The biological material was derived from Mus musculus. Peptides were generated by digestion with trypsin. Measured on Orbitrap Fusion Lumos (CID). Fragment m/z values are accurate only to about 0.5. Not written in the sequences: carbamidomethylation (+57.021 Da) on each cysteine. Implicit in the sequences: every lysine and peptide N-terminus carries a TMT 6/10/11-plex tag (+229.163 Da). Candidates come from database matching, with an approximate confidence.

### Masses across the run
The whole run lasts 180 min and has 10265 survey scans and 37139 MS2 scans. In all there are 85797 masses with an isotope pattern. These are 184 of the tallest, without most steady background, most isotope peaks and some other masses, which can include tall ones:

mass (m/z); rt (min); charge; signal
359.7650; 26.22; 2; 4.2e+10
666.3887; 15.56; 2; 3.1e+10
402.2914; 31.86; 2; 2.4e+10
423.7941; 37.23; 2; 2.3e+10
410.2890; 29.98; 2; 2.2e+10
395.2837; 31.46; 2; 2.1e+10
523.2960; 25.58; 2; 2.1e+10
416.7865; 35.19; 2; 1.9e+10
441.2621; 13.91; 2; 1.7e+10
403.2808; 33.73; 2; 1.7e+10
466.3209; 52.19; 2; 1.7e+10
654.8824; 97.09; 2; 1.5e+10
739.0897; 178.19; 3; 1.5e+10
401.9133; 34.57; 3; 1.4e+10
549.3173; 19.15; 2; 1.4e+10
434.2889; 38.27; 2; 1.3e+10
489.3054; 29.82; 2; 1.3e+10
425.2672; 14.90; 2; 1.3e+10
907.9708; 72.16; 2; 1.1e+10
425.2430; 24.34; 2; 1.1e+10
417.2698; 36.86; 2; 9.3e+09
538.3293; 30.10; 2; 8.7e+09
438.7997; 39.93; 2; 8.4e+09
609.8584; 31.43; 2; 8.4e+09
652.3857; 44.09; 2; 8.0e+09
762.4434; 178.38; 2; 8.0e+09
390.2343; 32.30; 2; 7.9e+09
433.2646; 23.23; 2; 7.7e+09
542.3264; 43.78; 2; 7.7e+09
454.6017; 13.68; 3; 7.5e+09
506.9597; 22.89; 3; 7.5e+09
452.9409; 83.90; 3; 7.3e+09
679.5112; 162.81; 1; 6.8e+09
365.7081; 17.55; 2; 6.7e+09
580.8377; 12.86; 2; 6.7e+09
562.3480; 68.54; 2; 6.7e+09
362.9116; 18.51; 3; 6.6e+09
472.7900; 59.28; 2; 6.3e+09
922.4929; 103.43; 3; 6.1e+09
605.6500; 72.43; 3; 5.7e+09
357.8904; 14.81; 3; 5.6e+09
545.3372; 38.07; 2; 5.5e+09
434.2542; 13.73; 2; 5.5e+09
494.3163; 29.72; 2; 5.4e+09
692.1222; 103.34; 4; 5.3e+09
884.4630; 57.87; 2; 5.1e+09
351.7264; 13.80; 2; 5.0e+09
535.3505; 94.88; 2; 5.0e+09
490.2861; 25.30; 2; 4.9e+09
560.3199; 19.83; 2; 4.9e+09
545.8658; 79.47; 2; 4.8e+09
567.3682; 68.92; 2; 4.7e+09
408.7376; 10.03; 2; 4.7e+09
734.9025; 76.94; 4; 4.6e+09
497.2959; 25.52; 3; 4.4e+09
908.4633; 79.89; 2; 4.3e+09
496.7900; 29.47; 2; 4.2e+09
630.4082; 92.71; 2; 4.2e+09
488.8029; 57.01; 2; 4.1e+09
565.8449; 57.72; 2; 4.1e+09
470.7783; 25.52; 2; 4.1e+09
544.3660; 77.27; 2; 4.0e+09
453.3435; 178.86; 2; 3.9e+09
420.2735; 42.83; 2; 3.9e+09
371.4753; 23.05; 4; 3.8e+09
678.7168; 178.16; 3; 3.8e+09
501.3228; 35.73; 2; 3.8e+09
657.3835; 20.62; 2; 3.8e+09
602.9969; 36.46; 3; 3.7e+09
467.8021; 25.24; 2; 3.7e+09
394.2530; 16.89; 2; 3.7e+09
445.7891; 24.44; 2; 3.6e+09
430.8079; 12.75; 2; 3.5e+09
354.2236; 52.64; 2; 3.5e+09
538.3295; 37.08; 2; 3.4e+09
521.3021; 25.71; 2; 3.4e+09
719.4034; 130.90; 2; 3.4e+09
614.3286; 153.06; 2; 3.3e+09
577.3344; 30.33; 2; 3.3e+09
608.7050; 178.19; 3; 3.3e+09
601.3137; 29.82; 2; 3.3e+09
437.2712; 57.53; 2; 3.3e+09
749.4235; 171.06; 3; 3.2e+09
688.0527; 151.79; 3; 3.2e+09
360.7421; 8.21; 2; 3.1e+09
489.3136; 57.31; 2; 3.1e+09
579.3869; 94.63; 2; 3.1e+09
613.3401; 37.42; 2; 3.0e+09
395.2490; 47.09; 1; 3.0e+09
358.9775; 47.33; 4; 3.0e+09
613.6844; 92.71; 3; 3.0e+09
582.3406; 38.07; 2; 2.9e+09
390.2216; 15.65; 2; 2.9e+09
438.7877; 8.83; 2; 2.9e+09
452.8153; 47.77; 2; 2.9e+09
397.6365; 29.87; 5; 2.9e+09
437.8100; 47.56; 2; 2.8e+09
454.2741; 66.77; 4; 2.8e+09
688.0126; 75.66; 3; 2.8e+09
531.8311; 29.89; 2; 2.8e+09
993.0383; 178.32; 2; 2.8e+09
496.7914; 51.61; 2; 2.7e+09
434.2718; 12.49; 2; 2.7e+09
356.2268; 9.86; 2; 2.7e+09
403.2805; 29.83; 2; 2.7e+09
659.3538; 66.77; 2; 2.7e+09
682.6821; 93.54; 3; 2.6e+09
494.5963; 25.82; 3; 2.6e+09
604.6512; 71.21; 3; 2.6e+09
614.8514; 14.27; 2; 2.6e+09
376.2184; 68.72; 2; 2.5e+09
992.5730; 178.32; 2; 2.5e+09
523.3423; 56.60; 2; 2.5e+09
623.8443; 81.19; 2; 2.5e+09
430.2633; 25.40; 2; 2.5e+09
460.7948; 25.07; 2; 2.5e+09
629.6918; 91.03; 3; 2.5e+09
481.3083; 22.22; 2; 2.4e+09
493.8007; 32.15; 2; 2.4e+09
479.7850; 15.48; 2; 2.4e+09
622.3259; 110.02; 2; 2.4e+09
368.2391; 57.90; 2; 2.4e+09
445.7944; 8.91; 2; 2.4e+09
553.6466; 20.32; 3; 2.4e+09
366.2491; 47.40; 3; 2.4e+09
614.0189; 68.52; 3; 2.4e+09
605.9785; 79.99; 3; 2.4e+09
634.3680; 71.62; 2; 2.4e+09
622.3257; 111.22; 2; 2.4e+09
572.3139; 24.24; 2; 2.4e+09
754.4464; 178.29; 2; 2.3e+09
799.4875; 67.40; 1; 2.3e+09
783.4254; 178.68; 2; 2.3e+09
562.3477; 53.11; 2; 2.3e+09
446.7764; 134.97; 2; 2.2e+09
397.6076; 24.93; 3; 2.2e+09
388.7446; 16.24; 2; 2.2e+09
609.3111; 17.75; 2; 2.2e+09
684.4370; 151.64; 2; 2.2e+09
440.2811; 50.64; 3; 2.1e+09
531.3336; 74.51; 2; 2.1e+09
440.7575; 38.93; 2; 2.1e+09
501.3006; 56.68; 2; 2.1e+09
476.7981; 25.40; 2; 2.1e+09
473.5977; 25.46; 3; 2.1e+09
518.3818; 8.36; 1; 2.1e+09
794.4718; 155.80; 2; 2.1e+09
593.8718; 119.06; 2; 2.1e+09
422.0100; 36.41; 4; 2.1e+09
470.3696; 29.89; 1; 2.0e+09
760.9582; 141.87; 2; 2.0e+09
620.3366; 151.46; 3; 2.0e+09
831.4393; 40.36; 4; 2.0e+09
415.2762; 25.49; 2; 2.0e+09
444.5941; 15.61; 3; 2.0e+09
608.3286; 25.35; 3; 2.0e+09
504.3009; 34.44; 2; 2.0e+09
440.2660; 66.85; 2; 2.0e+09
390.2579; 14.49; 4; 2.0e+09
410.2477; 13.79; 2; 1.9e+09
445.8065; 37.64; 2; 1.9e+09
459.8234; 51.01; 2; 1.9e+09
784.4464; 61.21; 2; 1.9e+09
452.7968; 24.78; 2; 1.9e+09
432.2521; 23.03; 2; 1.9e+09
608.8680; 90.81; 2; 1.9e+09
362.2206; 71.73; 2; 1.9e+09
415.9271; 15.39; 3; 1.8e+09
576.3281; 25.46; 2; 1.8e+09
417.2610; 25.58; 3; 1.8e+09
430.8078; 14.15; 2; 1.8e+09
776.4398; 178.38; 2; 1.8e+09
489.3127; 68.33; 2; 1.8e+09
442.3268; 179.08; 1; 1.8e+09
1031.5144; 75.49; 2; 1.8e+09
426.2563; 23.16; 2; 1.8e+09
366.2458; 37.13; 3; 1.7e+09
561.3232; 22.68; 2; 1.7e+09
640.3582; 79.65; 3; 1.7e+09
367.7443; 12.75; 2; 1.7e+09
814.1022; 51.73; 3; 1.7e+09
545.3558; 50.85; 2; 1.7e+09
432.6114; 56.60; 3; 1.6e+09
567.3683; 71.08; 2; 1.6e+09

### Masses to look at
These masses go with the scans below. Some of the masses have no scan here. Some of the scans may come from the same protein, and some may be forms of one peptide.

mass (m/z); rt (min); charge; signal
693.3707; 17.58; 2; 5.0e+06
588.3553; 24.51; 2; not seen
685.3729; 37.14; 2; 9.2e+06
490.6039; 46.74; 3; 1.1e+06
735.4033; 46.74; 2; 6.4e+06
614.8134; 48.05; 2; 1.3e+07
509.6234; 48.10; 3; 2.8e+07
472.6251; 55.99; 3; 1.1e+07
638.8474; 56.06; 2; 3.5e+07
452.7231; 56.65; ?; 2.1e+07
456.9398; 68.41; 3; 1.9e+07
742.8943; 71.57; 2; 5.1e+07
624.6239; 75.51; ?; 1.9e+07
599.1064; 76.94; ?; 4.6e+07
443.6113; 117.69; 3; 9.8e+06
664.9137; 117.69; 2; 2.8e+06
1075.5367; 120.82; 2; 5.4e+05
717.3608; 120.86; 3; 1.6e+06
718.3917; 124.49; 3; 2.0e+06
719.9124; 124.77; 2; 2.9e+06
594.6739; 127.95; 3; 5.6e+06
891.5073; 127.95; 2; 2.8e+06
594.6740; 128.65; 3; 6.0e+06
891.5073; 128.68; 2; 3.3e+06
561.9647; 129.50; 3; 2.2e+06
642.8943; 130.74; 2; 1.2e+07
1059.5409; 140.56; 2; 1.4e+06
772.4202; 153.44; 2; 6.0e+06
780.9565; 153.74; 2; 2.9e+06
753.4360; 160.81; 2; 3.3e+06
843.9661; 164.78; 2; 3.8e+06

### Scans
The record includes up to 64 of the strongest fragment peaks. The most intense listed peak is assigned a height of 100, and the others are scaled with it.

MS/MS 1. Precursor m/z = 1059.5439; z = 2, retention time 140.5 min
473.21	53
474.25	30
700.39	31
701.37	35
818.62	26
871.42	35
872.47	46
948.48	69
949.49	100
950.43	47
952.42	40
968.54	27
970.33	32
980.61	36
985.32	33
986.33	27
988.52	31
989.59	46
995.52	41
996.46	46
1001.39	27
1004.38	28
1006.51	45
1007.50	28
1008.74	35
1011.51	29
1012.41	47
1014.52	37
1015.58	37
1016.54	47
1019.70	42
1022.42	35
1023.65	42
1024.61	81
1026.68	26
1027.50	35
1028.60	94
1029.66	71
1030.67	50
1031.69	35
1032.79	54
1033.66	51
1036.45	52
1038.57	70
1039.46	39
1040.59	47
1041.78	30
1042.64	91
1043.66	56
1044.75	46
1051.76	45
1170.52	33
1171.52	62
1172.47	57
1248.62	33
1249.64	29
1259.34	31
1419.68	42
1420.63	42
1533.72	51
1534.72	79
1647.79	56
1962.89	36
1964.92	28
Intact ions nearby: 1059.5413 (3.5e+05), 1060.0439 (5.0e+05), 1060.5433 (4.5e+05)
Call: NEINGNWISASTINEAR
How sure: 90%
Protein: Programmed cell death protein 4 (Pdcd4, Q61823)
Ion assignments:
  473.21 b2
  700.39 b4
  871.42 b6
  948.48 y9
  1040.59 b7-NH3
  1041.78 b7-NH3 isotope
  1170.52 b8

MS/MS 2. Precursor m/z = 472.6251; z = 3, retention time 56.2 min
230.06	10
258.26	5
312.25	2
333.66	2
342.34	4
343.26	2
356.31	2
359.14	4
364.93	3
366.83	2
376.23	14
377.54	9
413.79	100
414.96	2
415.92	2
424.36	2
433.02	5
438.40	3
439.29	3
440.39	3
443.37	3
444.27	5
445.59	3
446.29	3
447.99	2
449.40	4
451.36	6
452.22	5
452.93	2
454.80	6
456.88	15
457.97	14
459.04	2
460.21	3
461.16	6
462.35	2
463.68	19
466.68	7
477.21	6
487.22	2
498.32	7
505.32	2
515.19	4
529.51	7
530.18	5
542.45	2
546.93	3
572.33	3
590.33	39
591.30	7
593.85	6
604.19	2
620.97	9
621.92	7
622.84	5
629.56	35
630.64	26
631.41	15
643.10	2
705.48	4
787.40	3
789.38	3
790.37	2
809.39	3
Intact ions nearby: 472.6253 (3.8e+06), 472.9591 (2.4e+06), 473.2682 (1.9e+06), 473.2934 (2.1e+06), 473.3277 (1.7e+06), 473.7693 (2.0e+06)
Call: ERPVDITK
How sure: 99%
Protein: Obscurin (Obscn, A2AAJ9)
Ion assignments:
  376.23 y1
  413.79 b5 2+
  477.21 y2
  515.19 b2
  590.33 y3
  591.30 y3 isotope
  705.48 y4

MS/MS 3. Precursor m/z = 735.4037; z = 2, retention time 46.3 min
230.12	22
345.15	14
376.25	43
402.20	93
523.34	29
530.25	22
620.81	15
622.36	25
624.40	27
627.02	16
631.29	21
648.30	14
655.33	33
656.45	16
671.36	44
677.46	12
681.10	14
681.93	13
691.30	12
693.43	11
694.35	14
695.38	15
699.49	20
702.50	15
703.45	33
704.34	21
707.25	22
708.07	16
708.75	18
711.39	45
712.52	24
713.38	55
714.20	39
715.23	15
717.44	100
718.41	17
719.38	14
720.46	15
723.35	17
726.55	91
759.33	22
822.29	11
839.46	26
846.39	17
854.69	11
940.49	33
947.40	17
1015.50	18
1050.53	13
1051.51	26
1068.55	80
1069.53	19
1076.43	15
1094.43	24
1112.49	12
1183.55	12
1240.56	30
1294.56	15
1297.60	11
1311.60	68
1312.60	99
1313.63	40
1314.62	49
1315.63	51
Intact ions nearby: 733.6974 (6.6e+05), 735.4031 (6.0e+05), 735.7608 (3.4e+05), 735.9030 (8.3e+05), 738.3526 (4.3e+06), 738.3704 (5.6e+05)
Call: GDQTQSTFK
How sure: 99%
Protein: E3 ubiquitin/ISG15 ligase TRIM25 (Trim25, Q61510)
Ion assignments:
  376.25 y1
  402.20 b2
  523.34 y2
  530.25 b3
  624.40 y3
  631.29 b4
  693.43 y4-H2O
  694.35 y4-NH3
  711.39 y4
  712.52 y4 isotope
  726.55 parent-H2O 2+
  759.33 b5
  839.46 y5
  846.39 b6
  940.49 y6
  947.40 b7
  1050.53 y7-H2O
  1051.51 y7-NH3
  1068.55 y7
  1069.53 y7 isotope
  1076.43 b8-H2O
  1094.43 b8
  1183.55 y8

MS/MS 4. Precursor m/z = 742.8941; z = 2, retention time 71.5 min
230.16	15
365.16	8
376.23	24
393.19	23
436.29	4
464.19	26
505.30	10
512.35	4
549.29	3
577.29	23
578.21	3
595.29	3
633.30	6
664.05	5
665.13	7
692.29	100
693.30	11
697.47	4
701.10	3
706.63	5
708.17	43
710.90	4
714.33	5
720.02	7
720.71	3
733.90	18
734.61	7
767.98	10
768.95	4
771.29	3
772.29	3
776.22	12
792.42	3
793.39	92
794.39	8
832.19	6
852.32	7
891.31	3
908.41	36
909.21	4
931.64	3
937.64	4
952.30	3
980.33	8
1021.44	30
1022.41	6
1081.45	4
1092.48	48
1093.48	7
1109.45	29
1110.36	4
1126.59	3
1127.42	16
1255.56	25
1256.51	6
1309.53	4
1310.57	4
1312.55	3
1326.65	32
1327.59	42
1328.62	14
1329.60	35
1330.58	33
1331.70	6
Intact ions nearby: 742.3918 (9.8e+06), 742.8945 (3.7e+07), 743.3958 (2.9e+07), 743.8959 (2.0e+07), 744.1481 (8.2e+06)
Call: YALDCQEK
How sure: 99%
Protein: Regulator of G-protein signaling 9 (Rgs9, O54828)
Ion assignments:
  365.16 a1
  376.23 y1
  393.19 b1
  436.29 a2
  464.19 b2
  505.30 y2
  549.29 a3
  577.29 b3
  578.21 b3 isotope
  633.30 y3
  692.29 b4
  693.30 b4 isotope
  733.90 parent-H2O 2+
  793.39 y4
  794.39 y4 isotope
  852.32 b5
  891.31 y5-NH3
  908.41 y5
  909.21 y5 isotope
  980.33 b6
  1021.44 y6
  1022.41 y6 isotope
  1081.45 a7
  1092.48 y7
  1093.48 y7 isotope
  1109.45 b7
  1110.36 b7 isotope

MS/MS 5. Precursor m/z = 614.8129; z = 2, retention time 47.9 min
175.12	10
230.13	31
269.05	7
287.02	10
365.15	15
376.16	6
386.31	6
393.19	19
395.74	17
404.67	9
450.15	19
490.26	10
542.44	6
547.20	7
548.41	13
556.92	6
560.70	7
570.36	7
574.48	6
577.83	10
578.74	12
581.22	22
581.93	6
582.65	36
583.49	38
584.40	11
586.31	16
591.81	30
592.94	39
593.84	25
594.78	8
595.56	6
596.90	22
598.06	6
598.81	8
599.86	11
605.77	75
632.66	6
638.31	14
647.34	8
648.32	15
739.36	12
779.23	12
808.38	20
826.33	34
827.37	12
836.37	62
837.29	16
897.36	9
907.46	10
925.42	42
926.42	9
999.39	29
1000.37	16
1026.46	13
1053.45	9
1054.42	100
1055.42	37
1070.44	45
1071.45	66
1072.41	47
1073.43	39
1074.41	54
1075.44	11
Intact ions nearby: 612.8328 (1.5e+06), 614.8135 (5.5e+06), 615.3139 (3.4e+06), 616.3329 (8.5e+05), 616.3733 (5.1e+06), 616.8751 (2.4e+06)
Call: YGMGTSVER
How sure: 99%
Protein: Pyruvate dehydrogenase E1 component subunit alpha, somatic form, mitochondrial (Pdha1, P35486)
Ion assignments:
  175.12 y1
  287.02 y2-NH3 or y5-H2O 2+
  365.15 a1
  393.19 b1
  450.15 b2
  490.26 y4
  581.22 b3
  605.77 parent-H2O 2+
  638.31 b4
  648.32 y6
  739.36 b5
  779.23 y7
  808.38 b6-H2O
  826.33 b6
  827.37 b6 isotope
  836.37 y8
  837.29 y8 isotope
  907.46 b7-H2O
  925.42 b7
  926.42 b7 isotope
  1026.46 a8
  1054.42 b8
  1055.42 b8 isotope

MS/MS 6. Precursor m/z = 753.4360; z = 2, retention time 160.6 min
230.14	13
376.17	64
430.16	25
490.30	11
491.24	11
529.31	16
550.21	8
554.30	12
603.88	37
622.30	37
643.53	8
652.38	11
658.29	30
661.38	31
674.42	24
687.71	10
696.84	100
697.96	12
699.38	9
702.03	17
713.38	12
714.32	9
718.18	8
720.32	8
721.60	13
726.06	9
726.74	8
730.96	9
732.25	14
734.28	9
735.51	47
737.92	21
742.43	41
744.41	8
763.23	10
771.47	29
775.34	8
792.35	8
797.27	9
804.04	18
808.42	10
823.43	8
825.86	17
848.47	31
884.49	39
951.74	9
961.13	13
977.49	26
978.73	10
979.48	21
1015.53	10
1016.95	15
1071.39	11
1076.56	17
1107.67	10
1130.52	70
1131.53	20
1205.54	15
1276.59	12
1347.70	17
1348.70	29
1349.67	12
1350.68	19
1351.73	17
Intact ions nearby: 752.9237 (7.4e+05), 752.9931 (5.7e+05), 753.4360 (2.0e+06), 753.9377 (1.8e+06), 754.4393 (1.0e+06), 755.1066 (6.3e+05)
Call: AEVELIMDK
How sure: 99%
Protein: E3 ubiquitin/ISG15 ligase TRIM25 (Trim25, Q61510)
Ion assignments:
  376.17 y1
  430.16 b2
  491.24 y2
  529.31 b3
  622.30 y3
  658.29 b4
  735.51 y4
  744.41 parent-H2O 2+
  771.47 b5
  848.47 y5
  884.49 b6
  977.49 y6
  1015.53 b7
  1076.56 y7
  1130.52 b8
  1131.53 b8 isotope
  1205.54 y8

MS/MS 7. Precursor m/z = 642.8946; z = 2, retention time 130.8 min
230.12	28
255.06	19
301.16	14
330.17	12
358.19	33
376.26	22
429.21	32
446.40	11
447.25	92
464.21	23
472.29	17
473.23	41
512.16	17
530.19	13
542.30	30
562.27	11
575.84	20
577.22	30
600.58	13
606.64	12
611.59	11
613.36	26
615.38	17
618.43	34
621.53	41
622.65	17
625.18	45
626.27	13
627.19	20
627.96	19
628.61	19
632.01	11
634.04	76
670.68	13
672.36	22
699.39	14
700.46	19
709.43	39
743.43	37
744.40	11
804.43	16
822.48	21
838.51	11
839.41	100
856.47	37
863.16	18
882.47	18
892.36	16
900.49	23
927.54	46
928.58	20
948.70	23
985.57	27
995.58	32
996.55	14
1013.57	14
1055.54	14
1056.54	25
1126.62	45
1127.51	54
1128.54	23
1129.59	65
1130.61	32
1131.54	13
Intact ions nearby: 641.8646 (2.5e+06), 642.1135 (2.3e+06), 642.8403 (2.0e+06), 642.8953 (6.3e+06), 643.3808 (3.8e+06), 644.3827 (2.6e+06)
Call: QALASISLPR
How sure: 99%
Protein: Myeloperoxidase (Mpo, P11247)
Ion assignments:
  255.06 y2-NH3
  330.17 a1
  358.19 b1
  429.21 b2
  464.21 y9 2+
  472.29 y4
  542.30 b3
  613.36 b4
  634.04 parent-H2O 2+
  672.36 y6
  700.46 b5
  743.43 y7
  744.40 y7 isotope
  838.51 y8-H2O
  856.47 y8
  882.47 b7-H2O
  900.49 b7
  927.54 y9
  928.58 y9 isotope
  985.57 a8
  995.58 b8-H2O
  1013.57 b8

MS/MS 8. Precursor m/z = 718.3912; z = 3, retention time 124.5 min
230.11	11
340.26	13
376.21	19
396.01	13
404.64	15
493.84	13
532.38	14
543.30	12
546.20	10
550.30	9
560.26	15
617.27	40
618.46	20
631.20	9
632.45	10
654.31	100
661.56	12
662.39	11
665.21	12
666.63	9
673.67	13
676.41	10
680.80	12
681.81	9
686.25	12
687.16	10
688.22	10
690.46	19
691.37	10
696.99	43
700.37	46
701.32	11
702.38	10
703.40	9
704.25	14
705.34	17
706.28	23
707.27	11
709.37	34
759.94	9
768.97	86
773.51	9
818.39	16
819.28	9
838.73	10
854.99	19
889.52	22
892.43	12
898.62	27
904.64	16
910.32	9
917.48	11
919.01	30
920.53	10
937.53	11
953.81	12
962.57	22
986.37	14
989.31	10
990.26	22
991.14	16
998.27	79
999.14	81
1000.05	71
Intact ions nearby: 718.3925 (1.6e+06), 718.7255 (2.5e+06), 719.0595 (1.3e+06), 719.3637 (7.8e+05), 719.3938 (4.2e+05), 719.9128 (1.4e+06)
Call: SQGDSNVSLVEEFRK
How sure: 99%
Protein: Ubiquitin carboxyl-terminal hydrolase 3 (Usp3, Q91W36)
Ion assignments:
  376.21 y1
  532.38 y2
  617.27 b4
  618.46 b4 isotope
  686.25 b5-H2O
  704.25 b5
  768.97 y11 2+
  818.39 b6
  819.28 b6 isotope
  854.99 y13 2+
  889.52 b14 2+
  917.48 b7
  919.01 y14 2+
  937.53 y5

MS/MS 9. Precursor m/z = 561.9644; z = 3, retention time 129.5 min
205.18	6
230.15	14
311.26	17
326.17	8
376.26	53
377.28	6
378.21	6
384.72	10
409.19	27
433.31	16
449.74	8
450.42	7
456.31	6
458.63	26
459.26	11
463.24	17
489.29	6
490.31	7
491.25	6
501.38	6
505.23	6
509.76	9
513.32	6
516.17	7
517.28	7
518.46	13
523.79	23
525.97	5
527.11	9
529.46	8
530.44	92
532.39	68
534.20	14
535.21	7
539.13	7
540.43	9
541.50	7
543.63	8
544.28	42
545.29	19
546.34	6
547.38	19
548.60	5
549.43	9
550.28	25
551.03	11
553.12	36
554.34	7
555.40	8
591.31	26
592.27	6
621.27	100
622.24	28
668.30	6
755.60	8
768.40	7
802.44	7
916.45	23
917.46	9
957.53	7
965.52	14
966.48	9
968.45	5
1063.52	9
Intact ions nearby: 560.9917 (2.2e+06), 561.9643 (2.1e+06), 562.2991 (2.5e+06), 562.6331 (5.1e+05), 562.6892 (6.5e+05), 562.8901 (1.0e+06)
Call: LFTPNNFPDPHR
How sure: 99%
Protein: Tudor domain-containing protein 7 (Tdrd7, Q8K1H1)
Ion assignments:
  205.18 y3 2+
  311.26 y5 2+
  384.72 y6 2+
  409.19 y3
  449.74 b6-H2O 2+
  458.63 b6 2+
  490.31 b2
  532.39 b7 2+
  547.38 y9 2+
  591.31 b3
  592.27 b3 isotope
  621.27 y5
  622.24 y5 isotope
  755.60 b11 2+
  768.40 y6
  802.44 b5
  916.45 b6
  917.46 b6 isotope
  1063.52 b7

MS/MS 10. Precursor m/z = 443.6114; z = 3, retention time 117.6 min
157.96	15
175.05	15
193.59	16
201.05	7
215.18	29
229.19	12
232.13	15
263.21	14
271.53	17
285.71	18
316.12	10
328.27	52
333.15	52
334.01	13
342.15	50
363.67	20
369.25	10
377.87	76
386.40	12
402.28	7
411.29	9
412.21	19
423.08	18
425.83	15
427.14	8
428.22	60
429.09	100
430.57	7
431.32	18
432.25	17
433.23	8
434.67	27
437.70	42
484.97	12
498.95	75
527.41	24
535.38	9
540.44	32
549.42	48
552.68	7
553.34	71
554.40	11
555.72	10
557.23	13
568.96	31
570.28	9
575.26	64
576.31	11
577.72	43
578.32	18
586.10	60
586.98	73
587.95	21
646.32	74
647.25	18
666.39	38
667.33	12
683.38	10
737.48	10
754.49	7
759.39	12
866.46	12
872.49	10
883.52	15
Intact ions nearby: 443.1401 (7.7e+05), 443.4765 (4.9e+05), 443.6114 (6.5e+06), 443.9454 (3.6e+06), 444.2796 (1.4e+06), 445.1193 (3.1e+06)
Call: RAILAELTGR
How sure: 99%
Protein: Pyruvate dehydrogenase E1 component subunit alpha, somatic form, mitochondrial (Pdha1, P35486)
Ion assignments:
  175.05 y1
  193.59 b1 2+
  229.19 b2 2+
  232.13 y2
  285.71 b3 2+
  316.12 y3-NH3
  333.15 y3
  342.15 b4 2+
  377.87 b5 2+
  386.40 b1
  437.70 parent-H2O 3+
  498.95 b7 2+
  540.44 b8-H2O 2+
  549.42 b8 2+
  568.96 b9-H2O 2+
  570.28 b3
  575.26 y5
  576.31 y5 isotope
  577.72 b9 2+
  646.32 y6
  647.25 y6 isotope
  683.38 b4
  754.49 b5
  759.39 y7
  872.49 y8
  883.52 b6

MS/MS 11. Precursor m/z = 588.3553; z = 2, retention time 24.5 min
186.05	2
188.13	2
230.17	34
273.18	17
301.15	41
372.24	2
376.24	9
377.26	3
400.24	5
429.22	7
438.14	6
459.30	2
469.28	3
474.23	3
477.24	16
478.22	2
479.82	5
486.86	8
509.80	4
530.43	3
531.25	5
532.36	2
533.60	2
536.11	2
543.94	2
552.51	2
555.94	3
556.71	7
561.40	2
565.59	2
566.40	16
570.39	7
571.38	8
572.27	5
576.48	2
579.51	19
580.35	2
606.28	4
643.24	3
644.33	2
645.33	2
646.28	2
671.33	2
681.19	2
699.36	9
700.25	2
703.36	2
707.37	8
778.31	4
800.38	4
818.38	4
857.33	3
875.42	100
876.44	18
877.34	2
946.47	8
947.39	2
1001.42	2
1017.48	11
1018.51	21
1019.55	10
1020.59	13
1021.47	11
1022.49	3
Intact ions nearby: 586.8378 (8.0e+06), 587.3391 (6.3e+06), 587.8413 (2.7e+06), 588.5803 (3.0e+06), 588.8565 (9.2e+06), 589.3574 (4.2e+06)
Call: APATETK
How sure: 99%
Protein: Protein ELFN1 (Elfn1, Q8C8T7)
Ion assignments:
  273.18 a1
  301.15 b1
  376.24 y1
  377.26 y1 isotope
  469.28 b3
  477.24 y2
  478.22 y2 isotope
  570.39 b4
  579.51 parent-H2O 2+
  606.28 y3
  671.33 a5
  699.36 b5
  700.25 b5 isotope
  707.37 y4
  800.38 b6
  875.42 y6
  876.44 y6 isotope

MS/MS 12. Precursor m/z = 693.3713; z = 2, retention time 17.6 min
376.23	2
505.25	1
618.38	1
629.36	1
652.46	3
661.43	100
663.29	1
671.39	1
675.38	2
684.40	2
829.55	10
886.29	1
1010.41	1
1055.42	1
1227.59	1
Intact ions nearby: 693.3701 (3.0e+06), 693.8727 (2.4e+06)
Call: TSSASAM[Oxidation]EK
How sure: 90%
Protein: Histone-lysine N-methyltransferase SETDB1 (Setdb1, O88974)
Ion assignments:
  376.23 y1
  652.46 y3
  663.29 b5
  684.40 parent-H2O 2+
  1010.41 b8

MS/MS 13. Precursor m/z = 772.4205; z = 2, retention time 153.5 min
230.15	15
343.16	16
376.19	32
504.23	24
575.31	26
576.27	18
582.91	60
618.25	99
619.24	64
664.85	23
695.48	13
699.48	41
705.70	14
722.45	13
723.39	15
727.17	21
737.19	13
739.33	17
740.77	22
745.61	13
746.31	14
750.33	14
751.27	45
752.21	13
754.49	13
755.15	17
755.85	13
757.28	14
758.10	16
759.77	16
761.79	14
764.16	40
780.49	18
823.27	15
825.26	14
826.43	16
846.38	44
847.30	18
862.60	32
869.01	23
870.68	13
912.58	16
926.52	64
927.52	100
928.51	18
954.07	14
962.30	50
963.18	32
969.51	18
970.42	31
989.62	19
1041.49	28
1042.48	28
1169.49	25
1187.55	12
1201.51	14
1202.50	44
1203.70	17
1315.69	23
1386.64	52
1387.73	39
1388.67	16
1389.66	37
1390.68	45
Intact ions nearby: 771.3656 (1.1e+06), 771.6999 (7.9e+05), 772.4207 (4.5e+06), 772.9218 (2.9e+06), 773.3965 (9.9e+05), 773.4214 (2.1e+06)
Call: ICDFGFAQK
How sure: 99%
Protein: Obscurin (Obscn, A2AAJ9)
Ion assignments:
  343.16 b1
  376.19 y1
  504.23 y2
  575.31 y3
  618.25 b3
  722.45 y4
  926.52 y6
  969.51 b6
  1041.49 y7
  1201.51 y8

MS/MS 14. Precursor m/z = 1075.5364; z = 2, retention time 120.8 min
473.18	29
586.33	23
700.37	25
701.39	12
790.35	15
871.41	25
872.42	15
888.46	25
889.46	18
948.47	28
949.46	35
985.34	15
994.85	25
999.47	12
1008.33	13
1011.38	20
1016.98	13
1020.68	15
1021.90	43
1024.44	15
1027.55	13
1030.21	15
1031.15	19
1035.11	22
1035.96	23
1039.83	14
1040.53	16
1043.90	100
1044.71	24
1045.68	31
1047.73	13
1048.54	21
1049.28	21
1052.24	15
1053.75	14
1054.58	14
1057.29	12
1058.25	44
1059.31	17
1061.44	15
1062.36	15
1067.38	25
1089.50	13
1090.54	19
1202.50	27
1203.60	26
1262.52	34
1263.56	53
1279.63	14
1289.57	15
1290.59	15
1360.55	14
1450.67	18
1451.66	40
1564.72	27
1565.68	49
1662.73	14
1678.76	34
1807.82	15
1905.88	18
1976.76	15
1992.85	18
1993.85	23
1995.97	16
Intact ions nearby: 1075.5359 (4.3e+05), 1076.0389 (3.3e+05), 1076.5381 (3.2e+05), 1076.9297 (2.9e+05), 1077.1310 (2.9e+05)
Against scan 1, the neutral mass is about 31.99 Da heavier. Recurring here: scan 1's b2, b4, b6 and y9. Shifted by that mass: scan 1's b8 to 1202.50.
Call: NEINGNW[Dioxidation]ISASTINEAR
How sure: 90%
Protein: Programmed cell death protein 4 (Pdcd4, Q61823)
Ion assignments:
  473.18 b2
  586.33 b3
  700.37 b4
  701.39 b4 isotope
  790.35 y7
  871.41 b6
  872.42 b6 isotope
  948.47 y9
  1061.44 y10 or a7
  1089.50 b7
  1202.50 b8
  1203.60 b8 isotope
  1279.63 y11
  1289.57 b9
  1290.59 b9 isotope
  1360.55 b10
  1450.67 y13
  1564.72 y14

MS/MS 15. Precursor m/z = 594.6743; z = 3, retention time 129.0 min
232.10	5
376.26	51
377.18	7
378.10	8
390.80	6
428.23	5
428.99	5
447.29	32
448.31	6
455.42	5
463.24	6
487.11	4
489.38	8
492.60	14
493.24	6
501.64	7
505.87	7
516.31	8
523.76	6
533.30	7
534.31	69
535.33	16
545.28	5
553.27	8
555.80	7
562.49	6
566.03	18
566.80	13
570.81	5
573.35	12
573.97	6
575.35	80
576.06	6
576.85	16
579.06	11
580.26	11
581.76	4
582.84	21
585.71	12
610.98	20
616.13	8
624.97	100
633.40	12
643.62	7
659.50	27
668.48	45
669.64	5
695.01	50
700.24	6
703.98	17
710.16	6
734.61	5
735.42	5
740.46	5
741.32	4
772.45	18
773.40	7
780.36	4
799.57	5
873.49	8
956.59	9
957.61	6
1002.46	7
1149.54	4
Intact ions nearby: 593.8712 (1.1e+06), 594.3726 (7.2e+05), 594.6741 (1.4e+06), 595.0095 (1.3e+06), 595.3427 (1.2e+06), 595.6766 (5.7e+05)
Call: LTSQITEM[Oxidation]VSAK
How sure: 99%
Protein: Obscurin (Obscn, A2AAJ9)
Ion assignments:
  376.26 y1
  377.18 y1 isotope
  390.80 y5 2+
  428.23 b6-H2O 2+
  447.29 y2
  448.31 y2 isotope
  455.42 y6 2+
  505.87 y7 2+
  516.31 y3-H2O
  534.31 y3
  535.33 y3 isotope
  562.49 y8 2+
  575.35 b8 2+
  624.97 b9 2+
  633.40 y4
  659.50 b10-H2O 2+ or b4
  668.48 b10 2+
  695.01 b11-H2O 2+
  703.98 b11 2+
  772.45 b5
  773.40 b5 isotope
  780.36 y5
  873.49 b6
  1002.46 b7
  1149.54 b8

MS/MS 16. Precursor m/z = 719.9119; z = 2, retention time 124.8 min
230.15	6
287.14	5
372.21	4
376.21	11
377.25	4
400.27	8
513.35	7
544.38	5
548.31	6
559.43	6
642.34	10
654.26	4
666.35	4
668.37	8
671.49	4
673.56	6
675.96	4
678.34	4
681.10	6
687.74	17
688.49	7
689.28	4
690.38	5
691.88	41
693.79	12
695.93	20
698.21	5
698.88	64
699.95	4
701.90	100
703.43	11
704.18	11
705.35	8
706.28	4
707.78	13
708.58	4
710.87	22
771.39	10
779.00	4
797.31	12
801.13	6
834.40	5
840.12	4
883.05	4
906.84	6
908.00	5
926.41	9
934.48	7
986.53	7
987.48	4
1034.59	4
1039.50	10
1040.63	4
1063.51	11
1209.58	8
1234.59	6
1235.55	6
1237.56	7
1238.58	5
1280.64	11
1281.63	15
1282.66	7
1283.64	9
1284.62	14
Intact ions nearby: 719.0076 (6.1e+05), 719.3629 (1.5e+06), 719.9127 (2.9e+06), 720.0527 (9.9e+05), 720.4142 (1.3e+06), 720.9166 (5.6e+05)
Call: GILEEYEK
How sure: 99%
Protein: Regulator of G-protein signaling 9 (Rgs9, O54828)
Ion assignments:
  287.14 b1
  372.21 a2
  376.21 y1
  400.27 b2
  513.35 b3
  642.34 b4
  668.37 y3
  710.87 parent-H2O 2+
  771.39 b5
  797.31 y4
  926.41 y5
  934.48 b6
  1039.50 y6
  1040.63 y6 isotope
  1063.51 b7

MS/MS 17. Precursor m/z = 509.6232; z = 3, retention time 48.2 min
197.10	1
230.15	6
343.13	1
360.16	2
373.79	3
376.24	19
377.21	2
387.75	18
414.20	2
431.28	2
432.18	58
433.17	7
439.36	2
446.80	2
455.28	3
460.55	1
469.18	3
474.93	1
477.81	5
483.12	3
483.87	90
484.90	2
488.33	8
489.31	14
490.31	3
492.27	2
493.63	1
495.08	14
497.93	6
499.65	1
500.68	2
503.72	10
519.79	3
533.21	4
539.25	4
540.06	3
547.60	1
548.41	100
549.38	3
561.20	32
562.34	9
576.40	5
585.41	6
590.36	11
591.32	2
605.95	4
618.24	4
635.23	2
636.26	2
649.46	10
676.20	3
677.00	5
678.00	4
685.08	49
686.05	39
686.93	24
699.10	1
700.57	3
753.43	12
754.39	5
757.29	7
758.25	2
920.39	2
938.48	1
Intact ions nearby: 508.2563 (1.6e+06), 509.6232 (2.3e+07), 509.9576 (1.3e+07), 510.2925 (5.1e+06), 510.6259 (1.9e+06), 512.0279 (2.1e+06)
Call: SDEGRYTIK
How sure: 99%
Protein: Myosin-binding protein C, fast-type (Mybpc2, Q5XKE0)
Ion assignments:
  376.24 y1
  387.75 b5 2+
  432.18 b2
  433.17 b2 isotope
  455.28 y5 2+
  469.18 b6 2+
  483.87 y6 2+
  489.31 y2
  490.31 y2 isotope
  503.72 parent-H2O 3+
  519.79 b7 2+
  533.21 a3
  548.41 y7 2+
  561.20 b3
  562.34 b3 isotope
  576.40 b8 2+
  590.36 y3
  591.32 y3 isotope
  605.95 y8 2+
  618.24 b4
  753.43 y4
  754.39 y4 isotope
  757.29 b5-NH3
  758.25 b5-NH3 isotope
  920.39 b6-NH3

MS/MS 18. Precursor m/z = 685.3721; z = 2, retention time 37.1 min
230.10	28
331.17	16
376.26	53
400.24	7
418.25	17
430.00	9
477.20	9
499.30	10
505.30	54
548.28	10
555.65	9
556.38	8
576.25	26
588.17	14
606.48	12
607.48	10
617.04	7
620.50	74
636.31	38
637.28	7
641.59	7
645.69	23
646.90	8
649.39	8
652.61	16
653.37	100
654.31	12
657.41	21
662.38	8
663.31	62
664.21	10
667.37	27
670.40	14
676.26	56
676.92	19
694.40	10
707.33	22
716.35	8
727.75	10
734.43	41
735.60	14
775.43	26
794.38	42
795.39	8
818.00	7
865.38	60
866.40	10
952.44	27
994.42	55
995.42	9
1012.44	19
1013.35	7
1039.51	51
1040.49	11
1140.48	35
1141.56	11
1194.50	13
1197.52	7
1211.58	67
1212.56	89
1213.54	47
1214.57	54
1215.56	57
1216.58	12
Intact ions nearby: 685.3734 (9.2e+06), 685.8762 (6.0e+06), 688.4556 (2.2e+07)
Against scan 12, this peptide measures about 16.00 Da lighter. Shared peaks include scan 12's b5 and y1. Shifted by that mass: that scan's b8 to 994.42, y3 to 636.31.
Call: TSSASAMEK
How sure: 99%
Protein: Histone-lysine N-methyltransferase SETDB1 (Setdb1, O88974)
Ion assignments:
  331.17 b1
  376.26 y1
  400.24 b2-H2O
  418.25 b2
  477.20 a3
  505.30 y2
  548.28 a4
  576.25 b4
  636.31 y3
  637.28 y3 isotope
  663.31 b5
  664.21 b5 isotope
  676.26 parent-H2O 2+
  707.33 y4
  716.35 b6-H2O
  734.43 b6
  735.60 b6 isotope
  794.38 y5
  795.39 y5 isotope
  865.38 y6
  866.40 y6 isotope
  952.44 y7
  994.42 b8
  995.42 b8 isotope
  1039.51 y8
  1040.49 y8 isotope

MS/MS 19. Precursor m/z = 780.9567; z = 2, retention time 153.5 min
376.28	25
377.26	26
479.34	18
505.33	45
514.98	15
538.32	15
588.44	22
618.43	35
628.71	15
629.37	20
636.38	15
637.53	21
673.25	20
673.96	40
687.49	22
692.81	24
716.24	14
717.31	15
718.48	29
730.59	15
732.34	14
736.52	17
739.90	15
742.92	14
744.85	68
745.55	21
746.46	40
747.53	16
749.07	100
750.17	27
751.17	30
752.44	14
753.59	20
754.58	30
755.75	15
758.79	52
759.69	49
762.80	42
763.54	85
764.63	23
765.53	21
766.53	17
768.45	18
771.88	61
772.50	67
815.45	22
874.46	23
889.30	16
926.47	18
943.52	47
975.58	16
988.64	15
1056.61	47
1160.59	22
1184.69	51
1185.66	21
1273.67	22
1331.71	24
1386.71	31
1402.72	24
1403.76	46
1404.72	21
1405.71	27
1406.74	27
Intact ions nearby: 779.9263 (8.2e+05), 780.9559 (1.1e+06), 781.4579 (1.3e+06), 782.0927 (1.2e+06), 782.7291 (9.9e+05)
Call: FQIQQTANILR
How sure: 99%
Protein: Nesprin-1 (Syne1, Q6ZWR6)
Ion assignments:
  377.26 b1
  505.33 b2
  618.43 b3
  687.49 y6
  718.48 a4
  746.46 b4
  747.53 b4 isotope
  771.88 parent-H2O 2+
  815.45 y7
  874.46 b5
  943.52 y8
  975.58 b6
  1056.61 y9
  1160.59 b8
  1184.69 y10
  1185.66 y10 isotope
  1273.67 b9
  1386.71 b10

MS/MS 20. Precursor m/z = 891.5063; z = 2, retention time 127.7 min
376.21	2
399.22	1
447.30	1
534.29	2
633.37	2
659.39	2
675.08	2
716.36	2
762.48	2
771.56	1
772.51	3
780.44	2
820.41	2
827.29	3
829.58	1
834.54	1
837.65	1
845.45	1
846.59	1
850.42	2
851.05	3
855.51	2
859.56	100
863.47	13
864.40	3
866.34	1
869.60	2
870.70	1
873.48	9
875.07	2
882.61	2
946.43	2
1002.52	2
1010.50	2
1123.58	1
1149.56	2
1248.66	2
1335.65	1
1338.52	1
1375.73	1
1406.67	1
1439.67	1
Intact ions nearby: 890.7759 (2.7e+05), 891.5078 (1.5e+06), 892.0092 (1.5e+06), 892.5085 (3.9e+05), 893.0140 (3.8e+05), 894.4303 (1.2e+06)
Same neutral mass as scan 15, in a different charge state. Recurring here: that scan's b6, b7, b8, y1, y2, y3, y4 and y5.
Call: LTSQITEM[Oxidation]VSAK
How sure: 99%
Protein: Obscurin (Obscn, A2AAJ9)
Ion assignments:
  376.21 y1
  447.30 y2
  534.29 y3
  633.37 y4
  772.51 b5
  780.44 y5
  873.48 b6
  1002.52 b7
  1149.56 b8
  1248.66 b9
  1335.65 b10
  1406.67 b11

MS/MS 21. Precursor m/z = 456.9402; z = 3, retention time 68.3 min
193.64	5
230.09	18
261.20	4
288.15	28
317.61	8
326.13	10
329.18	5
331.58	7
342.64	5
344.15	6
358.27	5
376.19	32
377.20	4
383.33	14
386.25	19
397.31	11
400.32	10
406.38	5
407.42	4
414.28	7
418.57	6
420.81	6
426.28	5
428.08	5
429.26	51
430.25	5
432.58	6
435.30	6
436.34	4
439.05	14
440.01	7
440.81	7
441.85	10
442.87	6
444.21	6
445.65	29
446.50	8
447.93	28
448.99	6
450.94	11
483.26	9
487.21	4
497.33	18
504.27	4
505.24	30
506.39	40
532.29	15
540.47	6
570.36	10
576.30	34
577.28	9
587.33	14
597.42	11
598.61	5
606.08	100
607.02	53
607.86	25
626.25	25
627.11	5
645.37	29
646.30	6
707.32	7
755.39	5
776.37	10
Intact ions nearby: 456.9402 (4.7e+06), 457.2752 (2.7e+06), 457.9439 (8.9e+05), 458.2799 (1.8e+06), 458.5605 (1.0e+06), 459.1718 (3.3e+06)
Call: RYLMAEK
How sure: 98%
Protein: L-lactate dehydrogenase B chain (Ldhb, P16125)
Ion assignments:
  376.19 y1
  377.20 y1 isotope
  386.25 b1
  397.31 b4 2+
  450.94 parent-H2O 3+
  487.21 y2-H2O
  497.33 b6 2+
  505.24 y2
  532.29 b2-NH3
  576.30 y3
  577.28 y3 isotope
  645.37 b3-NH3
  646.30 b3-NH3 isotope
  707.32 y4

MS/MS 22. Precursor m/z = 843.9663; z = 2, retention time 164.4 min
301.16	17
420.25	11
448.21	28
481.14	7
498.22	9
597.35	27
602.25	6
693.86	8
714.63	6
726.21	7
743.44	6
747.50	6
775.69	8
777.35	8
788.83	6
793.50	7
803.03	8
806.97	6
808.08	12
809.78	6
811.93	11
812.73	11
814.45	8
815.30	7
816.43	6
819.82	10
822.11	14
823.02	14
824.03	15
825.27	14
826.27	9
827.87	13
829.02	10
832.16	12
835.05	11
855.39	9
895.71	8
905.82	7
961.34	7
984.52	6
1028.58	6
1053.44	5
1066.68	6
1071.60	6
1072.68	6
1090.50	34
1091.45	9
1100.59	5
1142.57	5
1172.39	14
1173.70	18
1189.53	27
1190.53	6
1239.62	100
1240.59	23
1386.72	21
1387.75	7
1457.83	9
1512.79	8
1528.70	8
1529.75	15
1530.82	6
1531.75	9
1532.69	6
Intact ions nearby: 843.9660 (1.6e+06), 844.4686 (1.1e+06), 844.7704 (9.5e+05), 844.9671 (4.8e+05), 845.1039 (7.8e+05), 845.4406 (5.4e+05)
Call: AFPGTEEEVPILR
How sure: 99%
Protein: Nesprin-1 (Syne1, Q6ZWR6)
Ion assignments:
  301.16 b1
  420.25 a2
  448.21 b2
  498.22 y4
  597.35 y5
  602.25 b4
  693.86 y12 2+
  814.45 b6-H2O
  835.05 parent-H2O 2+
  855.39 y7
  961.34 b7
  984.52 y8
  1090.50 b8
  1091.45 b8 isotope
  1142.57 y10
  1189.53 b9
  1190.53 b9 isotope
  1239.62 y11
  1240.59 y11 isotope
  1386.72 y12
  1387.75 y12 isotope
  1512.79 b12

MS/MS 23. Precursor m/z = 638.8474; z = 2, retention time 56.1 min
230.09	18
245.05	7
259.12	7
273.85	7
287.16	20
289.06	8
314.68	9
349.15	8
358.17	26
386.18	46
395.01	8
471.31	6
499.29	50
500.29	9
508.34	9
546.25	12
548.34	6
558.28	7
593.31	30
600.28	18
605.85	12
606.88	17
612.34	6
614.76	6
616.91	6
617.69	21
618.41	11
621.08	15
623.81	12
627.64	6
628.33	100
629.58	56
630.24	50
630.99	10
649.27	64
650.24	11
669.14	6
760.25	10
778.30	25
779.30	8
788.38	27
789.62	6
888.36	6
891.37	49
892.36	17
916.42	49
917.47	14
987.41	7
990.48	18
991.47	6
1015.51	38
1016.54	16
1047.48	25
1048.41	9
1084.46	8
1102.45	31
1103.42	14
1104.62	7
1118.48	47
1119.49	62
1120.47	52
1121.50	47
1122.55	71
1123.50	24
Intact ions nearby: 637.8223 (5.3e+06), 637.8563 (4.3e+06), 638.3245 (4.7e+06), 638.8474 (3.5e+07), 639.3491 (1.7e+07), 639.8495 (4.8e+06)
Call: GVLECQVSR
How sure: 99%
Protein: Obscurin (Obscn, A2AAJ9)
Ion assignments:
  259.12 a1
  287.16 b1
  358.17 a2
  386.18 b2
  499.29 b3
  500.29 b3 isotope
  628.33 b4
  629.58 parent-H2O 2+
  649.27 y5
  650.24 y5 isotope
  760.25 y6-H2O
  778.30 y6
  779.30 y6 isotope
  788.38 b5
  888.36 a6
  891.37 y7
  892.36 y7 isotope
  916.42 b6
  917.47 b6 isotope
  987.41 a7
  990.48 y8
  991.47 y8 isotope
  1015.51 b7
  1016.54 b7 isotope
  1084.46 b8-H2O
  1102.45 b8
  1103.42 b8 isotope

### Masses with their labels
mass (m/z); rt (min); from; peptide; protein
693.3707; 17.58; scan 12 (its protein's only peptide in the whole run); TSSASAM[Oxidation]EK; Setdb1 (rests on one peptide)
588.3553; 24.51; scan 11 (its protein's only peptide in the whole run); APATETK; Elfn1 (rests on one peptide)
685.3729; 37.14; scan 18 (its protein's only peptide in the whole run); TSSASAMEK; Setdb1 (rests on one peptide)
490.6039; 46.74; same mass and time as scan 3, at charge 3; GDQTQSTFK; Trim25
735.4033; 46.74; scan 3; GDQTQSTFK; Trim25
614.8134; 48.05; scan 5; YGMGTSVER; Pdha1
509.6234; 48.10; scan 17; SDEGRYTIK; Mybpc2
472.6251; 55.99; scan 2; ERPVDITK; Obscn
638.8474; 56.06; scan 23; GVLECQVSR; Obscn
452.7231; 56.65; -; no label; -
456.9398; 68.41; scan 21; RYLMAEK; Ldhb
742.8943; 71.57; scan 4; YALDCQEK; Rgs9
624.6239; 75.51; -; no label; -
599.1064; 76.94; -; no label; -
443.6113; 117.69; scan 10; RAILAELTGR; Pdha1
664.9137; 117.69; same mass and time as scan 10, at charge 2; RAILAELTGR; Pdha1
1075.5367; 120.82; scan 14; NEINGNW[Dioxidation]ISASTINEAR; Pdcd4
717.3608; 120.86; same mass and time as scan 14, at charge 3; NEINGNW[Dioxidation]ISASTINEAR; Pdcd4
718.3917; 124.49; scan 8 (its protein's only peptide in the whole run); SQGDSNVSLVEEFRK; Usp3 (rests on one peptide)
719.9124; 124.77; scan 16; GILEEYEK; Rgs9
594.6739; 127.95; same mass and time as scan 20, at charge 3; LTSQITEM[Oxidation]VSAK; Obscn
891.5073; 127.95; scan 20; LTSQITEM[Oxidation]VSAK; Obscn
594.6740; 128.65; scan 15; LTSQITEM[Oxidation]VSAK; Obscn
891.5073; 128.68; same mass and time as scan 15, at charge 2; LTSQITEM[Oxidation]VSAK; Obscn
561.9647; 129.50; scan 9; LFTPNNFPDPHR; Tdrd7
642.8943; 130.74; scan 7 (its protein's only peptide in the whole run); QALASISLPR; Mpo (rests on one peptide)
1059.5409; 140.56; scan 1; NEINGNWISASTINEAR; Pdcd4
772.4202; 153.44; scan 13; ICDFGFAQK; Obscn
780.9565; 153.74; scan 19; FQIQQTANILR; Syne1
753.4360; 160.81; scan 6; AEVELIMDK; Trim25
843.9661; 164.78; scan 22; AFPGTEEEVPILR; Syne1

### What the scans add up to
- Scans 2, 13, 15, 20 and 23: 4 peptides of Obscurin (Obscn, A2AAJ9). These scans cover residues 2739-2747, 3256-3263, 6488-6499 and 7553-7561 of its 8886 residues.
- Scans 3 and 6: 2 peptides of E3 ubiquitin/ISG15 ligase TRIM25 (Trim25, Q61510). These scans cover residues 292-300 and 368-376 of its 634 residues.
- Scans 4 and 16: 2 peptides of Regulator of G-protein signaling 9 (Rgs9, O54828). These scans cover residues 134-141 and 178-185 of its 675 residues.
- Scans 5 and 10: 2 peptides of Pyruvate dehydrogenase E1 component subunit alpha, somatic form, mitochondrial (Pdha1, P35486). These scans cover residues 132-141 and 227-235 of its 390 residues.
- Scans 19 and 22: 2 peptides of Nesprin-1 (Syne1, Q6ZWR6). These scans cover residues 5281-5293 and 8350-8360 of its 8799 residues.